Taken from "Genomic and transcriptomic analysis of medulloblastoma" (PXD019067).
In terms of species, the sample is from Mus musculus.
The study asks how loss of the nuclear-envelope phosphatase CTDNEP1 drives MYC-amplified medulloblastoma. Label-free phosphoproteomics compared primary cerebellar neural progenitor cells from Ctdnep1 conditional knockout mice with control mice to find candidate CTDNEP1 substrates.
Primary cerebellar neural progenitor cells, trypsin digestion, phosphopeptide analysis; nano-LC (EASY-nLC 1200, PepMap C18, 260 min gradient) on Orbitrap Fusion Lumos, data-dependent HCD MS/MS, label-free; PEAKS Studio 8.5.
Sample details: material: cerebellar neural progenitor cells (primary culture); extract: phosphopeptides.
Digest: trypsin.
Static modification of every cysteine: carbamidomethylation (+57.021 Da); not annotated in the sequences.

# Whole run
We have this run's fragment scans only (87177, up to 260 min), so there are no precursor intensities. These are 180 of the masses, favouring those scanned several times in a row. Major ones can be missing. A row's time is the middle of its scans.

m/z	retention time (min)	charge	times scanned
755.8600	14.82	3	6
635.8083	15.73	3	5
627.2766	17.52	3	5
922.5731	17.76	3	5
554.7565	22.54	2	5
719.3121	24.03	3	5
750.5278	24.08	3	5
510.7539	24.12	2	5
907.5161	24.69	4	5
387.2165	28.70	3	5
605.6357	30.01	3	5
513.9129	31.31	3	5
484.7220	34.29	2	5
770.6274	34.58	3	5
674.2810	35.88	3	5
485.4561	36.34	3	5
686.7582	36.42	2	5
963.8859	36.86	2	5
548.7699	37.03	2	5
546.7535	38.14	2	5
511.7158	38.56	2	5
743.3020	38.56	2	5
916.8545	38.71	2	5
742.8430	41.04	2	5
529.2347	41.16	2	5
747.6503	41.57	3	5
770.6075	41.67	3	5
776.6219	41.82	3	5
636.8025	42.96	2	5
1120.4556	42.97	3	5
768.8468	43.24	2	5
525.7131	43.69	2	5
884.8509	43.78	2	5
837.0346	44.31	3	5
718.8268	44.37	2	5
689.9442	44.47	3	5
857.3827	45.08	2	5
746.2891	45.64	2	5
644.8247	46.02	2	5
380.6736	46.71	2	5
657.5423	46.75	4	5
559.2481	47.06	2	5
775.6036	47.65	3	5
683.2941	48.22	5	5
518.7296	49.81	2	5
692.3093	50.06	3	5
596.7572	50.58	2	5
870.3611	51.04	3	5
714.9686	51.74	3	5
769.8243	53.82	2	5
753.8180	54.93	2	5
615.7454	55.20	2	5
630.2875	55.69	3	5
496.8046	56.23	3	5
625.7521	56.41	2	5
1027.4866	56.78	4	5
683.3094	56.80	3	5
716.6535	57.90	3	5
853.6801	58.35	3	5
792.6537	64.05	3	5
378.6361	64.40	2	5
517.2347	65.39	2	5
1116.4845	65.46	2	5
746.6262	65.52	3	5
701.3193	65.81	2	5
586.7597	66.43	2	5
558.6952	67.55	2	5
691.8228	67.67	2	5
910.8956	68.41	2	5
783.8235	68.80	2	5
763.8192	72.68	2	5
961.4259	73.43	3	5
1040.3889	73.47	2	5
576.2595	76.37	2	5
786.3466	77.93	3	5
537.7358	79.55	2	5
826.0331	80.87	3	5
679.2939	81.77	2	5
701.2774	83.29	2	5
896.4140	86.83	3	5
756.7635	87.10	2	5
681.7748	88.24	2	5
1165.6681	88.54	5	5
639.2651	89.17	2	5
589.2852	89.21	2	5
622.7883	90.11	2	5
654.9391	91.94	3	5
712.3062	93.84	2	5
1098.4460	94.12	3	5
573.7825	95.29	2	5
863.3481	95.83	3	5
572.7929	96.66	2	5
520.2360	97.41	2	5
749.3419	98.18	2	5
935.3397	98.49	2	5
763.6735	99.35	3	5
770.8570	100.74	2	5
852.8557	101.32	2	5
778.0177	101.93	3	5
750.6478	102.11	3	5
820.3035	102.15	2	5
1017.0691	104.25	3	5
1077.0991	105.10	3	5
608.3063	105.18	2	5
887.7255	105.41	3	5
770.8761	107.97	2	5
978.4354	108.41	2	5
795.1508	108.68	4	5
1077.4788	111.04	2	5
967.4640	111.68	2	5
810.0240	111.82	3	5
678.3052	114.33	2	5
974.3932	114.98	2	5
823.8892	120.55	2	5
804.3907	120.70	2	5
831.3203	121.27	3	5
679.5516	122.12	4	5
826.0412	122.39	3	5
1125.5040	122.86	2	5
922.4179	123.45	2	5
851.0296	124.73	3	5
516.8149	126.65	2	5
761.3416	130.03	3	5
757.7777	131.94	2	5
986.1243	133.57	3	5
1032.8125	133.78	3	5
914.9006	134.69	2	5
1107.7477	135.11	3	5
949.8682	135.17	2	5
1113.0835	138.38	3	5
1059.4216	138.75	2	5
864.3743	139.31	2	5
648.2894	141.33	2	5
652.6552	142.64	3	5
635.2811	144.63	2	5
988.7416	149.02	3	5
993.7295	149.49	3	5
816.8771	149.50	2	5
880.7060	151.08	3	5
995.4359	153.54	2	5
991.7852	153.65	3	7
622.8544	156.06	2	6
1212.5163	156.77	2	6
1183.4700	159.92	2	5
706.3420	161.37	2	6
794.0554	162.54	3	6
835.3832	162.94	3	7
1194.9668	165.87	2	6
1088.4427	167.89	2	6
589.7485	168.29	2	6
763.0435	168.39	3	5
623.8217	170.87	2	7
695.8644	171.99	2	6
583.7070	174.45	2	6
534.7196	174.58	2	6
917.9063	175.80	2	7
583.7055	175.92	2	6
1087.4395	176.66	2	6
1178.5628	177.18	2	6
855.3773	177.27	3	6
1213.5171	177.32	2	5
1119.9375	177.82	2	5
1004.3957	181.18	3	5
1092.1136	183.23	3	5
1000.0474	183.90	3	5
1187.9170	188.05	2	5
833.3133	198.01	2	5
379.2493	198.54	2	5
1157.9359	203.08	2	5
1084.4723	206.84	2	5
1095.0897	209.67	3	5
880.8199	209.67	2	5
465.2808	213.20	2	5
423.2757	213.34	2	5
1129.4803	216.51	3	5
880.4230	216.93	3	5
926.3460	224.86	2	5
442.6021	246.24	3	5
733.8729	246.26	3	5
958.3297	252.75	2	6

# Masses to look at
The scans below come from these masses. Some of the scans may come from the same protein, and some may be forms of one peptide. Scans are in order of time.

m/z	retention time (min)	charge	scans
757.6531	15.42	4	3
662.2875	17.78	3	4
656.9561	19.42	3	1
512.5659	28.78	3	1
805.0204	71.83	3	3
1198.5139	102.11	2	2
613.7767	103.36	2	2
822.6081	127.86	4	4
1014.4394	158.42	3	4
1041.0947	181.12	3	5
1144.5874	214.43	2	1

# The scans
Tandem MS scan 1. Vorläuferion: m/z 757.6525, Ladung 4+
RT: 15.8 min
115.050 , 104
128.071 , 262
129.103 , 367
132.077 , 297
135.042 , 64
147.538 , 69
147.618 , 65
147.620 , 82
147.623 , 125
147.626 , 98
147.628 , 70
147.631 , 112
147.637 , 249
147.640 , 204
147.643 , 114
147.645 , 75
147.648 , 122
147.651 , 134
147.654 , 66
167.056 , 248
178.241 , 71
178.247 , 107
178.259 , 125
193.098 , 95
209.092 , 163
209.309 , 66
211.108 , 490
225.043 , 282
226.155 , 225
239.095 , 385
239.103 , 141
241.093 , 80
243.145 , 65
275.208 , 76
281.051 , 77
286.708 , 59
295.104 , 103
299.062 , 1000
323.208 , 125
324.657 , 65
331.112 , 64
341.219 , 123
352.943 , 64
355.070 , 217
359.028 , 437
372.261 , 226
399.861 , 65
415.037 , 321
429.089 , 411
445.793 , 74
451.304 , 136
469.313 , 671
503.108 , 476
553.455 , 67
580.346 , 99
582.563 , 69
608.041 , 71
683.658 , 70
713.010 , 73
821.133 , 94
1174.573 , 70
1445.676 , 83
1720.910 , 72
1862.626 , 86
Peak annotations: no ion series assigned
Match: not identified

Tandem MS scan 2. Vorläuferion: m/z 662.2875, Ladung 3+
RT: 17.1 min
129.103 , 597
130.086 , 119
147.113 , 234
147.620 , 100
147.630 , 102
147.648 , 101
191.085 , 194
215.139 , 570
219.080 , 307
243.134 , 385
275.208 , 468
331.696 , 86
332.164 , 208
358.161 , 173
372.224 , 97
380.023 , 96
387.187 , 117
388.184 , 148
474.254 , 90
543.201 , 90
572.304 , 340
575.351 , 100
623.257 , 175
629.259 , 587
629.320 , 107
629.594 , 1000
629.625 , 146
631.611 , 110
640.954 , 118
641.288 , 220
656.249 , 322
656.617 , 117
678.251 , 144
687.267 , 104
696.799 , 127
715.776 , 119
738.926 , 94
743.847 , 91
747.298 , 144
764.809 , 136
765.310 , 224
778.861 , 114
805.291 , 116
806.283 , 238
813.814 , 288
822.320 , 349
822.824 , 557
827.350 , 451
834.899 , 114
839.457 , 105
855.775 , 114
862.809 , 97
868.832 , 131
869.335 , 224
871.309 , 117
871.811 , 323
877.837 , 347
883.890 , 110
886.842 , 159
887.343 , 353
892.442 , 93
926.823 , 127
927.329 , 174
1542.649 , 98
Peak annotations: 129.10 -> y1-H2O, 827.35 -> y16²⁺, 572.30 -> y6, 219.08 -> b2, 147.11 -> y1, 641.29 -> prec-CH4SO³⁺ M+1, 332.16 -> b3, 191.09 -> a2, 629.63 -> prec-H3PO4³⁺, 747.30 -> b14-NH3²⁺, 696.80 -> y13²⁺, 130.09 -> y1-NH3, 640.95 -> prec-CH4SO³⁺, 656.62 -> prec-NH3³⁺, 834.90 -> y17-H3PO4²⁺, 883.89 -> y17²⁺
Match: M[+15.9949]ALSSSHSSEGRS[+79.9663]PPSSGK
Estimated confidence: low
Not ruled out: M[+15.9949]ALSSSHS[+79.9663]SEGRSPPSSGK, very low; M[+15.9949]ALSSSHSS[+79.9663]EGRSPPSSGK, very low
The doubt is over which residue is modified.
Source protein: Protein ECT2 (Ect2, Q07139)

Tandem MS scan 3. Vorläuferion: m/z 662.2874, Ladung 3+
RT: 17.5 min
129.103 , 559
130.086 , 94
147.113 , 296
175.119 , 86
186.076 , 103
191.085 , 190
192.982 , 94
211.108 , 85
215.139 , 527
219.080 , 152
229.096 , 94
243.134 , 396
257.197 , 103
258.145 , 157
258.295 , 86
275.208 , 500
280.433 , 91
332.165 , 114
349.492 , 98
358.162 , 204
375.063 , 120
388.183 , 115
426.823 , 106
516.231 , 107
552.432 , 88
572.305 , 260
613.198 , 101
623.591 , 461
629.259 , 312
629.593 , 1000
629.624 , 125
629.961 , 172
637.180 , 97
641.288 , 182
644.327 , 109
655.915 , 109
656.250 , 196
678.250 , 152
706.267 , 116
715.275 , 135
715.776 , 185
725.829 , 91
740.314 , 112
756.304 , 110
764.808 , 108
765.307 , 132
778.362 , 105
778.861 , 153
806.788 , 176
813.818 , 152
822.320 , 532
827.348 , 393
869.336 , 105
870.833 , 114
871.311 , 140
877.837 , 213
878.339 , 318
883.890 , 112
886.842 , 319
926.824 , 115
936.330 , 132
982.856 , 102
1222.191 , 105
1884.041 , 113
Peak annotations: 129.10 -> y1-H2O, 827.35 -> y16²⁺, 147.11 -> y1, 572.31 -> y6, 191.09 -> a2, 629.96 -> prec-H3PO4³⁺ M+1, 778.86 -> y16-H3PO4²⁺ M+1, 219.08 -> b2, 629.62 -> prec-H3PO4³⁺, 332.17 -> b3, 883.89 -> y17²⁺, 740.31 -> y14²⁺, 778.36 -> y16-H3PO4²⁺, 130.09 -> y1-NH3
Match: M[+15.9949]ALSSSHSSEGRS[+79.9663]PPSSGK
Estimated confidence: low
Not ruled out: M[+15.9949]ALSSSHS[+79.9663]SEGRSPPSSGK, very low; M[+15.9949]ALSSS[+79.9663]HSSEGRSPPSSGK, very low; M[+15.9949]ALSSSHSS[+79.9663]EGRSPPSSGK, very low
The doubt is over which residue is modified.
Source protein: Protein ECT2 (Ect2, Q07139)

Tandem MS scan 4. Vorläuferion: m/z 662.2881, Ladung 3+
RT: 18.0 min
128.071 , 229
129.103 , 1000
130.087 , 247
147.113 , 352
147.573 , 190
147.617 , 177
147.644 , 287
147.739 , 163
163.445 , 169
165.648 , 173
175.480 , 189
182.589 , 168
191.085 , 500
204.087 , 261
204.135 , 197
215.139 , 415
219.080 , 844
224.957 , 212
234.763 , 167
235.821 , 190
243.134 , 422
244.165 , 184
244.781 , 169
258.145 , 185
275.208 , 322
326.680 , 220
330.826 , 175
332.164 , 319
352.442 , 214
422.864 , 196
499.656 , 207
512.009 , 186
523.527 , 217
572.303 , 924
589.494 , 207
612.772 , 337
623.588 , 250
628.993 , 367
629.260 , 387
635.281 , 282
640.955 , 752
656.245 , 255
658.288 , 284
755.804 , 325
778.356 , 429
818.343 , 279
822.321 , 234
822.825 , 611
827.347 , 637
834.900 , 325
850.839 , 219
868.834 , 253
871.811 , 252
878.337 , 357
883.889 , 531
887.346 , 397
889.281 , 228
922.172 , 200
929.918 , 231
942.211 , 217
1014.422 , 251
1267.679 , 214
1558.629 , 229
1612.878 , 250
Peak annotations: 129.10 -> y1-H2O, 572.30 -> y6, 219.08 -> b2, 640.96 -> prec-CH4SO³⁺, 827.35 -> y16²⁺, 883.89 -> y17²⁺, 191.09 -> a2, 778.36 -> y16-H3PO4²⁺, 147.11 -> y1, 834.90 -> y17-H3PO4²⁺, 755.80 -> b14²⁺, 332.16 -> b3, 658.29 -> b13-H3PO4²⁺, 818.34 -> y16-H2O²⁺, 130.09 -> y1-NH3, 204.14 -> y2
Match: M[+15.9949]ALSSSHSSEGRS[+79.9663]PPSSGK
Estimated confidence: very low
Not ruled out: M[+15.9949]ALSSSHS[+79.9663]SEGRSPPSSGK, very low; M[+15.9949]ALSSS[+79.9663]HSSEGRSPPSSGK, very low; M[+15.9949]ALSS[+79.9663]SHSSEGRSPPSSGK, very low
The doubt is over which residue is modified.
Source protein: Protein ECT2 (Ect2, Q07139), if the peptide is right

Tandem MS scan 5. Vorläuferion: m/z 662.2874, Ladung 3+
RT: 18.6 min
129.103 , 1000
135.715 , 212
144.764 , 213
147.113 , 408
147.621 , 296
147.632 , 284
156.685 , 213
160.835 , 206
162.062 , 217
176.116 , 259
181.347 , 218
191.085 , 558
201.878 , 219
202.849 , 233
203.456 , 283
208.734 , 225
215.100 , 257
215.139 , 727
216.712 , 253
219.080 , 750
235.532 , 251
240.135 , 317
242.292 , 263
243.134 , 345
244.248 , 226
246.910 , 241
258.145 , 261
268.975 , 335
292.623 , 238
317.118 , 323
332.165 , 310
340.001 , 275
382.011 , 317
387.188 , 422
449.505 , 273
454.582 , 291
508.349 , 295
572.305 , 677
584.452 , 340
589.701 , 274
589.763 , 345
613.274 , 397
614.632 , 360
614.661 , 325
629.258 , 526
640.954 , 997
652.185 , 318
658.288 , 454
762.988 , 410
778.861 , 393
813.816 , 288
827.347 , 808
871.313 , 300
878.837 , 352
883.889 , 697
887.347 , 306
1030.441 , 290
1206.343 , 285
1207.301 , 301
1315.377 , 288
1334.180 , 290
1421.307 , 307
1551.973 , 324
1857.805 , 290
Peak annotations: 129.10 -> y1-H2O, 640.95 -> prec-CH4SO³⁺, 827.35 -> y16²⁺, 219.08 -> b2, 883.89 -> y17²⁺, 572.31 -> y6, 191.09 -> a2, 658.29 -> b13-H3PO4²⁺, 147.11 -> y1, 613.27 -> y18³⁺, 332.17 -> b3
Match: M[+15.9949]ALSSSHSSEGRS[+79.9663]PPSSGK
Estimated confidence: very low
Not ruled out: M[+15.9949]ALSSSHS[+79.9663]SEGRSPPSSGK, very low; M[+15.9949]ALSSS[+79.9663]HSSEGRSPPSSGK, very low
The doubt is over which residue is modified.
Source protein: Protein ECT2 (Ect2, Q07139), if the peptide is right

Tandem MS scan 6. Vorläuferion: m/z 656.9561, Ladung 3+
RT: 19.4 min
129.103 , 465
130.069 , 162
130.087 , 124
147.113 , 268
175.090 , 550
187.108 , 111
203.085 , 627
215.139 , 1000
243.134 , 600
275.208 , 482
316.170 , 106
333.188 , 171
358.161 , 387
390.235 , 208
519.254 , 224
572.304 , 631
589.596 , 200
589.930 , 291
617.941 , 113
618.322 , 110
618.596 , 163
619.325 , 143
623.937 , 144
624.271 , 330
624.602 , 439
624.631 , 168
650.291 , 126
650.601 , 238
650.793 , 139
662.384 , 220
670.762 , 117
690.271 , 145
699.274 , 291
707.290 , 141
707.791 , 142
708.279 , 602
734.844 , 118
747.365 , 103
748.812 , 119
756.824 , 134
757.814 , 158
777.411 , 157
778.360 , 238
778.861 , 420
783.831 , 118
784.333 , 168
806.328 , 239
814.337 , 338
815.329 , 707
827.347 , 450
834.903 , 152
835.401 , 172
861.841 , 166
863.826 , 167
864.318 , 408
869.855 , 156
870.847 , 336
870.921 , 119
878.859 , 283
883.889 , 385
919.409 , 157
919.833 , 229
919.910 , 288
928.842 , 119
Peak annotations: 572.30 -> y6, 203.09 -> b2, 175.09 -> a2, 129.10 -> y1-H2O, 827.35 -> y16²⁺, 778.86 -> y16-H3PO4²⁺ M+1, 883.89 -> y17²⁺, 589.93 -> y17³⁺ M+1, 699.27 -> b13²⁺, 919.91 -> y18²⁺ M+1, 147.11 -> y1, 778.36 -> y16-H3PO4²⁺, 589.60 -> y17³⁺, 835.40 -> y17-H3PO4²⁺ M+1, 784.33 -> y15²⁺ M+1, 919.41 -> y18²⁺, 834.90 -> y17-H3PO4²⁺, 690.27 -> b13-H2O²⁺, 650.79 -> b13-H3PO4²⁺ M+1, 650.29 -> b13-H3PO4²⁺, 130.09 -> y1-NH3, 783.83 -> y15²⁺, 734.84 -> y15-H3PO4²⁺, 187.11 -> y2-NH3, 316.17 -> b3
Match: MALSSSHSSEGRS[+79.9663]PPSSGK
Estimated confidence: low
Not ruled out: MALSSSHS[+79.9663]SEGRSPPSSGK, very low; MALSSS[+79.9663]HSSEGRSPPSSGK, very low; MALSS[+79.9663]SHSSEGRSPPSSGK, very low
The doubt is over which residue is modified.
Source protein: Protein ECT2 (Ect2, Q07139), if the peptide is right

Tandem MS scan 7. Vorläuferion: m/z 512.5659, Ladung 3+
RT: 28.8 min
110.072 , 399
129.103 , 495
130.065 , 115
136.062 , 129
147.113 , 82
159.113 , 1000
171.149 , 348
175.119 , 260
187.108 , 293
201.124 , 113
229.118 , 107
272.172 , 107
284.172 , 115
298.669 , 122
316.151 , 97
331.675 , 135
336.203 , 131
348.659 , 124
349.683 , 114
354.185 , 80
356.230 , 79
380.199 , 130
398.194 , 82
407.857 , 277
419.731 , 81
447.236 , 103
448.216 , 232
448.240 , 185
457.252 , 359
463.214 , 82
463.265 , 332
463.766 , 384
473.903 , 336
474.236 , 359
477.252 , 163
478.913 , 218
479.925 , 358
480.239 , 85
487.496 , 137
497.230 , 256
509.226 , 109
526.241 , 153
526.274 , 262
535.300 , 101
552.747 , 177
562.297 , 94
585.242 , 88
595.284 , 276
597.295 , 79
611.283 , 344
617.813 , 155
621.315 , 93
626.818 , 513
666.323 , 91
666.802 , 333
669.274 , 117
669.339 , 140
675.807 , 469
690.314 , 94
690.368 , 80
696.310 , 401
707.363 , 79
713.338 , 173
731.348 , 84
Peak annotations: 129.10 -> y1-H2O, 110.07 -> imm. H, 171.15 -> a2, 336.20 -> b3, 669.27 -> y10²⁺, 284.17 -> y2, 731.35 -> y6-H3PO4, 147.11 -> y1, 354.19 -> b6²⁺, 707.36 -> b6
Match: VVHGWQSS[+79.9663]YQHK
Estimated confidence: low
Not ruled out: VVHGWQS[+79.9663]SYQHK, low
The doubt is over which residue is modified.
Source protein: Small integral membrane protein 29 (Smim29, Q8R043)

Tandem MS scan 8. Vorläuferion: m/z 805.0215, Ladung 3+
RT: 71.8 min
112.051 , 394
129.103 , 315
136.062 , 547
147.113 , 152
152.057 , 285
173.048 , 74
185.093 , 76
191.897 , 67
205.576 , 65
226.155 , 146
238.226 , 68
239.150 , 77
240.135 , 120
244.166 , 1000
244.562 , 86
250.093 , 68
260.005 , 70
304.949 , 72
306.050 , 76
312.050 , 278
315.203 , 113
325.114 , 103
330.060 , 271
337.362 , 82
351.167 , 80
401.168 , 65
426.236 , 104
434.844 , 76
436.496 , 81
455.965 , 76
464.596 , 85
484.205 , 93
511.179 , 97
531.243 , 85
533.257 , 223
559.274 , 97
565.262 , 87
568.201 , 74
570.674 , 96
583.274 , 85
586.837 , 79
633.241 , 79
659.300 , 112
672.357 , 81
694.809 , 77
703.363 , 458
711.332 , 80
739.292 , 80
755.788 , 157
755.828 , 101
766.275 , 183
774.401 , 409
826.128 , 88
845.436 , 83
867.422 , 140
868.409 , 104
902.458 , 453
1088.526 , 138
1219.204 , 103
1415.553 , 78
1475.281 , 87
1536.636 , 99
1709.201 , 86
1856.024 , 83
Peak annotations: 244.17 -> y2, 703.36 -> y7, 902.46 -> y10, 774.40 -> y8, 129.10 -> y1-H2O, 533.26 -> y5, 147.11 -> y1, 226.16 -> y2-H2O, 867.42 -> b8-H2O, 1088.53 -> y12, 240.14 -> b2-NH3, 868.41 -> b8-NH3, 484.21 -> b4-NH3, 583.27 -> b5-NH3, 845.44 -> y9, 711.33 -> b6-H2O, 239.15 -> b2-H2O, 185.09 -> b3-NH3²⁺, 401.17 -> internal DVEG
Match: QKEDVEGVGTS[+79.9663]DGEGAAGLSSDPK
Estimated confidence: low
Not ruled out: QKEDVEGVGT[+79.9663]SDGEGAAGLSSDPK, very low
The doubt is over which residue is modified.
Source protein: Anaphase-promoting complex subunit CDC26 (Cdc26, Q99JP4)

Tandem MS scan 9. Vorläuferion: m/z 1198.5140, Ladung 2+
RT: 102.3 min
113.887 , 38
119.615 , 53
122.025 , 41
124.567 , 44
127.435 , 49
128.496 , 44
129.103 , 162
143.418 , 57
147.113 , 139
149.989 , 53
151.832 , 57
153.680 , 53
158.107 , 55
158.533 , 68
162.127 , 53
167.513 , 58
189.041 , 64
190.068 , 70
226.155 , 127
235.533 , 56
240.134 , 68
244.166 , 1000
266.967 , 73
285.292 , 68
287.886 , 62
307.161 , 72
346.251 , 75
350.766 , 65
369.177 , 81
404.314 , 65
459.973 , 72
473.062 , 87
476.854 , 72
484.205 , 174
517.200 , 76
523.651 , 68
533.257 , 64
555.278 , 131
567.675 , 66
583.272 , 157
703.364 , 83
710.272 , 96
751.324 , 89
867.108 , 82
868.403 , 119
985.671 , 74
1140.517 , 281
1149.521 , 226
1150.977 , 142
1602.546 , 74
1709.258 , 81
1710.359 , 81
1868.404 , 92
Peak annotations: 244.17 -> y2, 1149.52 -> prec-H3PO4²⁺, 484.21 -> b4, 129.10 -> y1-H2O, 583.27 -> b5, 147.11 -> y1, 555.28 -> a5, 226.16 -> y2-H2O, 868.40 -> b8, 751.32 -> b7-H2O, 703.36 -> y7, 369.18 -> b3, 240.13 -> b2, 533.26 -> y5
Match: [-17.0265]-QKEDVEGVGTS[+79.9663]DGEGAAGLSSDPK
Estimated confidence: low
Not ruled out: [-17.0265]-QKEDVEGVGT[+79.9663]SDGEGAAGLSSDPK, very low
The doubt is over which residue is modified.
Source protein: Anaphase-promoting complex subunit CDC26 (Cdc26, Q99JP4)

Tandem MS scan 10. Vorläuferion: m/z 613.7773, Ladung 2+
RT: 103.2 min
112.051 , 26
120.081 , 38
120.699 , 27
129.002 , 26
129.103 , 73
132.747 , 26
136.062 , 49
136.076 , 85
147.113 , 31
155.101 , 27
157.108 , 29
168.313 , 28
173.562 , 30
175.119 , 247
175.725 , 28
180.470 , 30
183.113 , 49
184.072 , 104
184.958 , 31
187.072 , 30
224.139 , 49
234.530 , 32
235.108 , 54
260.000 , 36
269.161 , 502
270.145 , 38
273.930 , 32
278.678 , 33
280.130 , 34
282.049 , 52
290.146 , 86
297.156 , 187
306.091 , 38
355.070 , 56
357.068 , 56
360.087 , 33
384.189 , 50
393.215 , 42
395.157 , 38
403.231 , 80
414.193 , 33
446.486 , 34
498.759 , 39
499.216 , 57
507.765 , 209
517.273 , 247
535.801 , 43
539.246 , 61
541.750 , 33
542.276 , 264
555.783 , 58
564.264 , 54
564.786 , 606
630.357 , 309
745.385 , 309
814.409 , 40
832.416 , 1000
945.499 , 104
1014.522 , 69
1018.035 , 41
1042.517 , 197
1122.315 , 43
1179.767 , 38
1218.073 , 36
Peak annotations: 832.42 -> y7, 564.79 -> prec-H3PO4²⁺, 630.36 -> y5, 745.39 -> y6, 517.27 -> y4, 175.12 -> y1, 507.77 -> y9-H3PO4²⁺, 297.16 -> b3-H3PO4, 184.07 -> b2-H3PO4, 945.50 -> y8, 290.15 -> y2, 403.23 -> y3, 1014.52 -> y9-H3PO4, 499.22 -> b5-H3PO4, 282.05 -> b2, 384.19 -> b4-H3PO4, 814.41 -> y7-H2O, 157.11 -> y1-H2O
Match: NS[+79.9663]LSDLNIDR
Estimated confidence: high
Source protein: Rho GTPase-activating protein 35 (Arhgap35, Q91YM2)

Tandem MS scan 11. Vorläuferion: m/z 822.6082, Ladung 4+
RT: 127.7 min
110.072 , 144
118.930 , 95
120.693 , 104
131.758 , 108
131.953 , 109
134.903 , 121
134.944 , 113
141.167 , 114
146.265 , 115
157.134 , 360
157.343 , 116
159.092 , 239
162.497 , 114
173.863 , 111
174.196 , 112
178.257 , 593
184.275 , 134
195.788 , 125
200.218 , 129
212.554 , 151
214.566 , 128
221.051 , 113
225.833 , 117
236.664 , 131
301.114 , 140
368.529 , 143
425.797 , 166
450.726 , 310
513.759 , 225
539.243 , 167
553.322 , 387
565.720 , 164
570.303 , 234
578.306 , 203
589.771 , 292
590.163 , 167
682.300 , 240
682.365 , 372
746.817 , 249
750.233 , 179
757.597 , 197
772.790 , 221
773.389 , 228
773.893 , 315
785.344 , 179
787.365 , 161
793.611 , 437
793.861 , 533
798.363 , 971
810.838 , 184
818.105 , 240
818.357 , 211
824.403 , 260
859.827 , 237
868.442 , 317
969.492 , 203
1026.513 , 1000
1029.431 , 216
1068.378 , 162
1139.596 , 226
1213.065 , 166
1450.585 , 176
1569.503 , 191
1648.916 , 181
Peak annotations: 1026.51 -> y8, 553.32 -> y4, 682.37 -> y5, 157.13 -> a2, 868.44 -> y6, 450.73 -> b8²⁺, 589.77 -> b10²⁺, 818.11 -> prec-H2O⁴⁺, 159.09 -> imm. W, 859.83 -> b14²⁺, 570.30 -> y9²⁺, 1139.60 -> y9, 513.76 -> y8²⁺, 818.36 -> prec-NH3⁴⁺, 969.49 -> y7, 578.31 -> b5, 810.84 -> b14-H3PO4²⁺, 110.07 -> imm. H
Match: ALQQHQHGYDS[+79.9663]DEEVDSELGTWEHQLR
Estimated confidence: fairly high
Source protein: SURP and G-patch domain-containing protein 1 (Sugp1, Q8CH02)

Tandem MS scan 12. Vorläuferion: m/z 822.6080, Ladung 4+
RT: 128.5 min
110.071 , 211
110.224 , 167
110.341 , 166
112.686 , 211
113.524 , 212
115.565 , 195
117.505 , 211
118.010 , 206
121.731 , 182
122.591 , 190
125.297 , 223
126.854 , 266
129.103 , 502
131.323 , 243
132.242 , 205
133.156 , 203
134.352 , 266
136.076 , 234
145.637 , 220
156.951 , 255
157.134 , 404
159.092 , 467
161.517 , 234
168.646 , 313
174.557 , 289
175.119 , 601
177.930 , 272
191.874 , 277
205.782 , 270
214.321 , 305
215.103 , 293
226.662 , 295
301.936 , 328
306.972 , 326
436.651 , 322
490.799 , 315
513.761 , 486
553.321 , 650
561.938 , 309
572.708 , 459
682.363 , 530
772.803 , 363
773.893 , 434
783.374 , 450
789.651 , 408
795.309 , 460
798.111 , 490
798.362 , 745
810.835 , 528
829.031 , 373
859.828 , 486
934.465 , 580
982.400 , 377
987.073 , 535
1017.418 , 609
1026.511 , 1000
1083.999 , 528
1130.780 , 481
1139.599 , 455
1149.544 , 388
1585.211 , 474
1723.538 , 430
Same precursor as scan 11. Recurring here: that scan's b14²⁺, y4, y5, y8, y8²⁺ and y9.
Peak annotations: 1026.51 -> y8, 798.36 -> prec-H3PO4⁴⁺ M+1, 553.32 -> y4, 175.12 -> y1, 682.36 -> y5, 810.84 -> b14-H3PO4²⁺, 798.11 -> prec-H3PO4⁴⁺, 513.76 -> y8²⁺, 859.83 -> b14²⁺, 159.09 -> imm. W, 795.31 -> b13²⁺, 1139.60 -> y9, 157.13 -> a2, 136.08 -> imm. Y, 110.07 -> imm. H
Match: ALQQHQHGYDS[+79.9663]DEEVDSELGTWEHQLR
Estimated confidence: low
Not ruled out: ALQQHQHGY[+79.9663]DSDEEVDSELGTWEHQLR, very low
The doubt is over which residue is modified.
Source protein: SURP and G-patch domain-containing protein 1 (Sugp1, Q8CH02)

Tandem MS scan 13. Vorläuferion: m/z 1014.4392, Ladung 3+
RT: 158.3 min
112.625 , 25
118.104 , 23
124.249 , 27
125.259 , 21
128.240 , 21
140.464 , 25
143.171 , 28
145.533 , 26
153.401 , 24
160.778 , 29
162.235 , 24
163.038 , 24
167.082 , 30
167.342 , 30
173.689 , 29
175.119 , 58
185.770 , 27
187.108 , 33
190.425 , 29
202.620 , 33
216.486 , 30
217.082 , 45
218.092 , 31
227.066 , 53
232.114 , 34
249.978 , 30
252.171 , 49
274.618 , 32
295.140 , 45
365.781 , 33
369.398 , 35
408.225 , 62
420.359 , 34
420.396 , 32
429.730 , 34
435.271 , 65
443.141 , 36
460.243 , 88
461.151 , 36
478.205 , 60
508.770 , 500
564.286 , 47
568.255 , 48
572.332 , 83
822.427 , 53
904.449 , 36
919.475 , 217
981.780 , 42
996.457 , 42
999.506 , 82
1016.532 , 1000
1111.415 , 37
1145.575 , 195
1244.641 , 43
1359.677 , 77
Peak annotations: 1016.53 -> y8, 508.77 -> y8²⁺, 919.48 -> y7, 1145.58 -> y9, 460.24 -> y7²⁺, 572.33 -> y4, 999.51 -> y8-NH3, 1359.68 -> y11, 435.27 -> y3, 408.23 -> b5-H3PO4, 175.12 -> y1, 822.43 -> y6, 568.26 -> b6-H3PO4, 564.29 -> y9-H2O²⁺, 217.08 -> internal SE, 295.14 -> b4-H3PO4, 1244.64 -> y10, 996.46 -> b10-H3PO4, 981.78 -> prec-H3PO4³⁺, 461.15 -> internal DSEE
Match: AGS[+79.9663]PLCNSNLQDSEEDVEPPSYHLFR
Estimated confidence: high
Source protein: Rho GTPase-activating protein 35 (Arhgap35, Q91YM2)

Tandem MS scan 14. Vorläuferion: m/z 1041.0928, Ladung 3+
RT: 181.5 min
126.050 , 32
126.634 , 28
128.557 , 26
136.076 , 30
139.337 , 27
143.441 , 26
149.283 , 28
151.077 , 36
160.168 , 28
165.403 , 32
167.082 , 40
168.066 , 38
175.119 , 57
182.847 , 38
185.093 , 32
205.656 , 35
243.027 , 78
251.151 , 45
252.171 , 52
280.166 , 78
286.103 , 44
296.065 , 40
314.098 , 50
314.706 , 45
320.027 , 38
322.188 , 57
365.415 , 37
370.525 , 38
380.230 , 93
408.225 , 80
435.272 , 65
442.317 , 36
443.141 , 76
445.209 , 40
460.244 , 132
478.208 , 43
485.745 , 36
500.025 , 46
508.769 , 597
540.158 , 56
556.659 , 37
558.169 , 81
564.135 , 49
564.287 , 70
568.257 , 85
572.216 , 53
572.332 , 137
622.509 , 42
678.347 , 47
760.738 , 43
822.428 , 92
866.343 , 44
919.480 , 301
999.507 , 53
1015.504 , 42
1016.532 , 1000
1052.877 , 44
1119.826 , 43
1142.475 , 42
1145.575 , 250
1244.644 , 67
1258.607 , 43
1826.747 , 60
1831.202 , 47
Peak annotations: 1016.53 -> y8, 508.77 -> y8²⁺, 919.48 -> y7, 1145.58 -> y9, 572.33 -> y4, 460.24 -> y7²⁺, 822.43 -> y6, 568.26 -> b6-H3PO4, 408.23 -> b5-H3PO4, 564.29 -> y9-H2O²⁺, 1244.64 -> y10, 435.27 -> y3, 175.12 -> y1, 322.19 -> y2, 999.51 -> y8-NH3, 251.15 -> internal HL, 296.07 -> b3, 445.21 -> internal PPSY, 167.08 -> internal PS-H2O, 185.09 -> internal PS, 136.08 -> imm. Y
Match: AGS[+79.9663]PLCNSNLQDS[+79.9663]EEDVEPPSYHLFR
Estimated confidence: low
Not ruled out: AGS[+79.9663]PLCNS[+79.9663]NLQDSEEDVEPPSYHLFR, low
The doubt is over which residue is modified.
Source protein: Rho GTPase-activating protein 35 (Arhgap35, Q91YM2)

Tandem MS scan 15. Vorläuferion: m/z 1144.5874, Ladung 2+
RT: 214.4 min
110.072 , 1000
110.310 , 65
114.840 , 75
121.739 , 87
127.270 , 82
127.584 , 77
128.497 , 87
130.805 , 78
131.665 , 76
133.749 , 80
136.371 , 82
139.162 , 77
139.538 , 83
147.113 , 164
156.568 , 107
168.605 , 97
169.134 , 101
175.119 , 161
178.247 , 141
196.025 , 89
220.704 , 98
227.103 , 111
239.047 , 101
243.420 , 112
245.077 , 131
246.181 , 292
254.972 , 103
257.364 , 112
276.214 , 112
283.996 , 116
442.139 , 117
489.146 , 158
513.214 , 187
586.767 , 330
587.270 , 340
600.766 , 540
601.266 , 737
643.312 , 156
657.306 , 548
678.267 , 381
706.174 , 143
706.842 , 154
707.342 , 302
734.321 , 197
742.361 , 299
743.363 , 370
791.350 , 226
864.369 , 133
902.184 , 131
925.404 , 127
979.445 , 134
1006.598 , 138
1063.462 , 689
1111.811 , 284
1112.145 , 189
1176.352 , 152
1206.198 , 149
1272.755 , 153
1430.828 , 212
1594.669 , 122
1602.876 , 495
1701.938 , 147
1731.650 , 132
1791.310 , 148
Peak annotations: 1602.88 -> y16, 1430.83 -> y14, 175.12 -> y1, 1272.76 -> y12, 1701.94 -> y17
Match: VQDDEVGDGTTSVTVLAAELLR
Estimated confidence: low
Source protein: T-complex protein 1 subunit beta (Cct2, P80314), if the peptide is right

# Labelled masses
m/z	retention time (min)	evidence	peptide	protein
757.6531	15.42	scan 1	no label	-
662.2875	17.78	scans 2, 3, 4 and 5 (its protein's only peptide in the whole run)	M[+15.9949]ALSSSHSSEGRS[+79.9663]PPSSGK (site uncertain)	Ect2 (rests on one peptide)
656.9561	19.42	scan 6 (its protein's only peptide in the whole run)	MALSSSHSSEGRS[+79.9663]PPSSGK (only a guess)	Ect2, if the peptide is right (rests on one peptide)
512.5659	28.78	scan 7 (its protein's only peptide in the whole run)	VVHGWQSS[+79.9663]YQHK (site uncertain)	Smim29 (rests on one peptide)
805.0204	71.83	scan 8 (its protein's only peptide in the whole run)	QKEDVEGVGTS[+79.9663]DGEGAAGLSSDPK (site uncertain)	Cdc26 (rests on one peptide)
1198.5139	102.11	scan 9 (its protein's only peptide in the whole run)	[-17.0265]-QKEDVEGVGTS[+79.9663]DGEGAAGLSSDPK (site uncertain)	Cdc26 (rests on one peptide)
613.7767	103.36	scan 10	NS[+79.9663]LSDLNIDR	Arhgap35
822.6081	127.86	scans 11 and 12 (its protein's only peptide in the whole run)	ALQQHQHGYDS[+79.9663]DEEVDSELGTWEHQLR	Sugp1 (rests on one peptide)
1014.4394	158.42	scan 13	AGS[+79.9663]PLCNSNLQDSEEDVEPPSYHLFR	Arhgap35
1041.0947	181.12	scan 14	AGS[+79.9663]PLCNSNLQDS[+79.9663]EEDVEPPSYHLFR (site uncertain)	Arhgap35
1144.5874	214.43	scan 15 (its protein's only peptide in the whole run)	VQDDEVGDGTTSVTVLAAELLR (uncertain)	Cct2, if the peptide is right (rests on one peptide)

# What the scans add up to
- Scans 10, 13 and 14: 2 peptides of Rho GTPase-activating protein 35 (Arhgap35, Q91YM2). These scans cover residues 588-597 and 973-998 of its 1499 residues.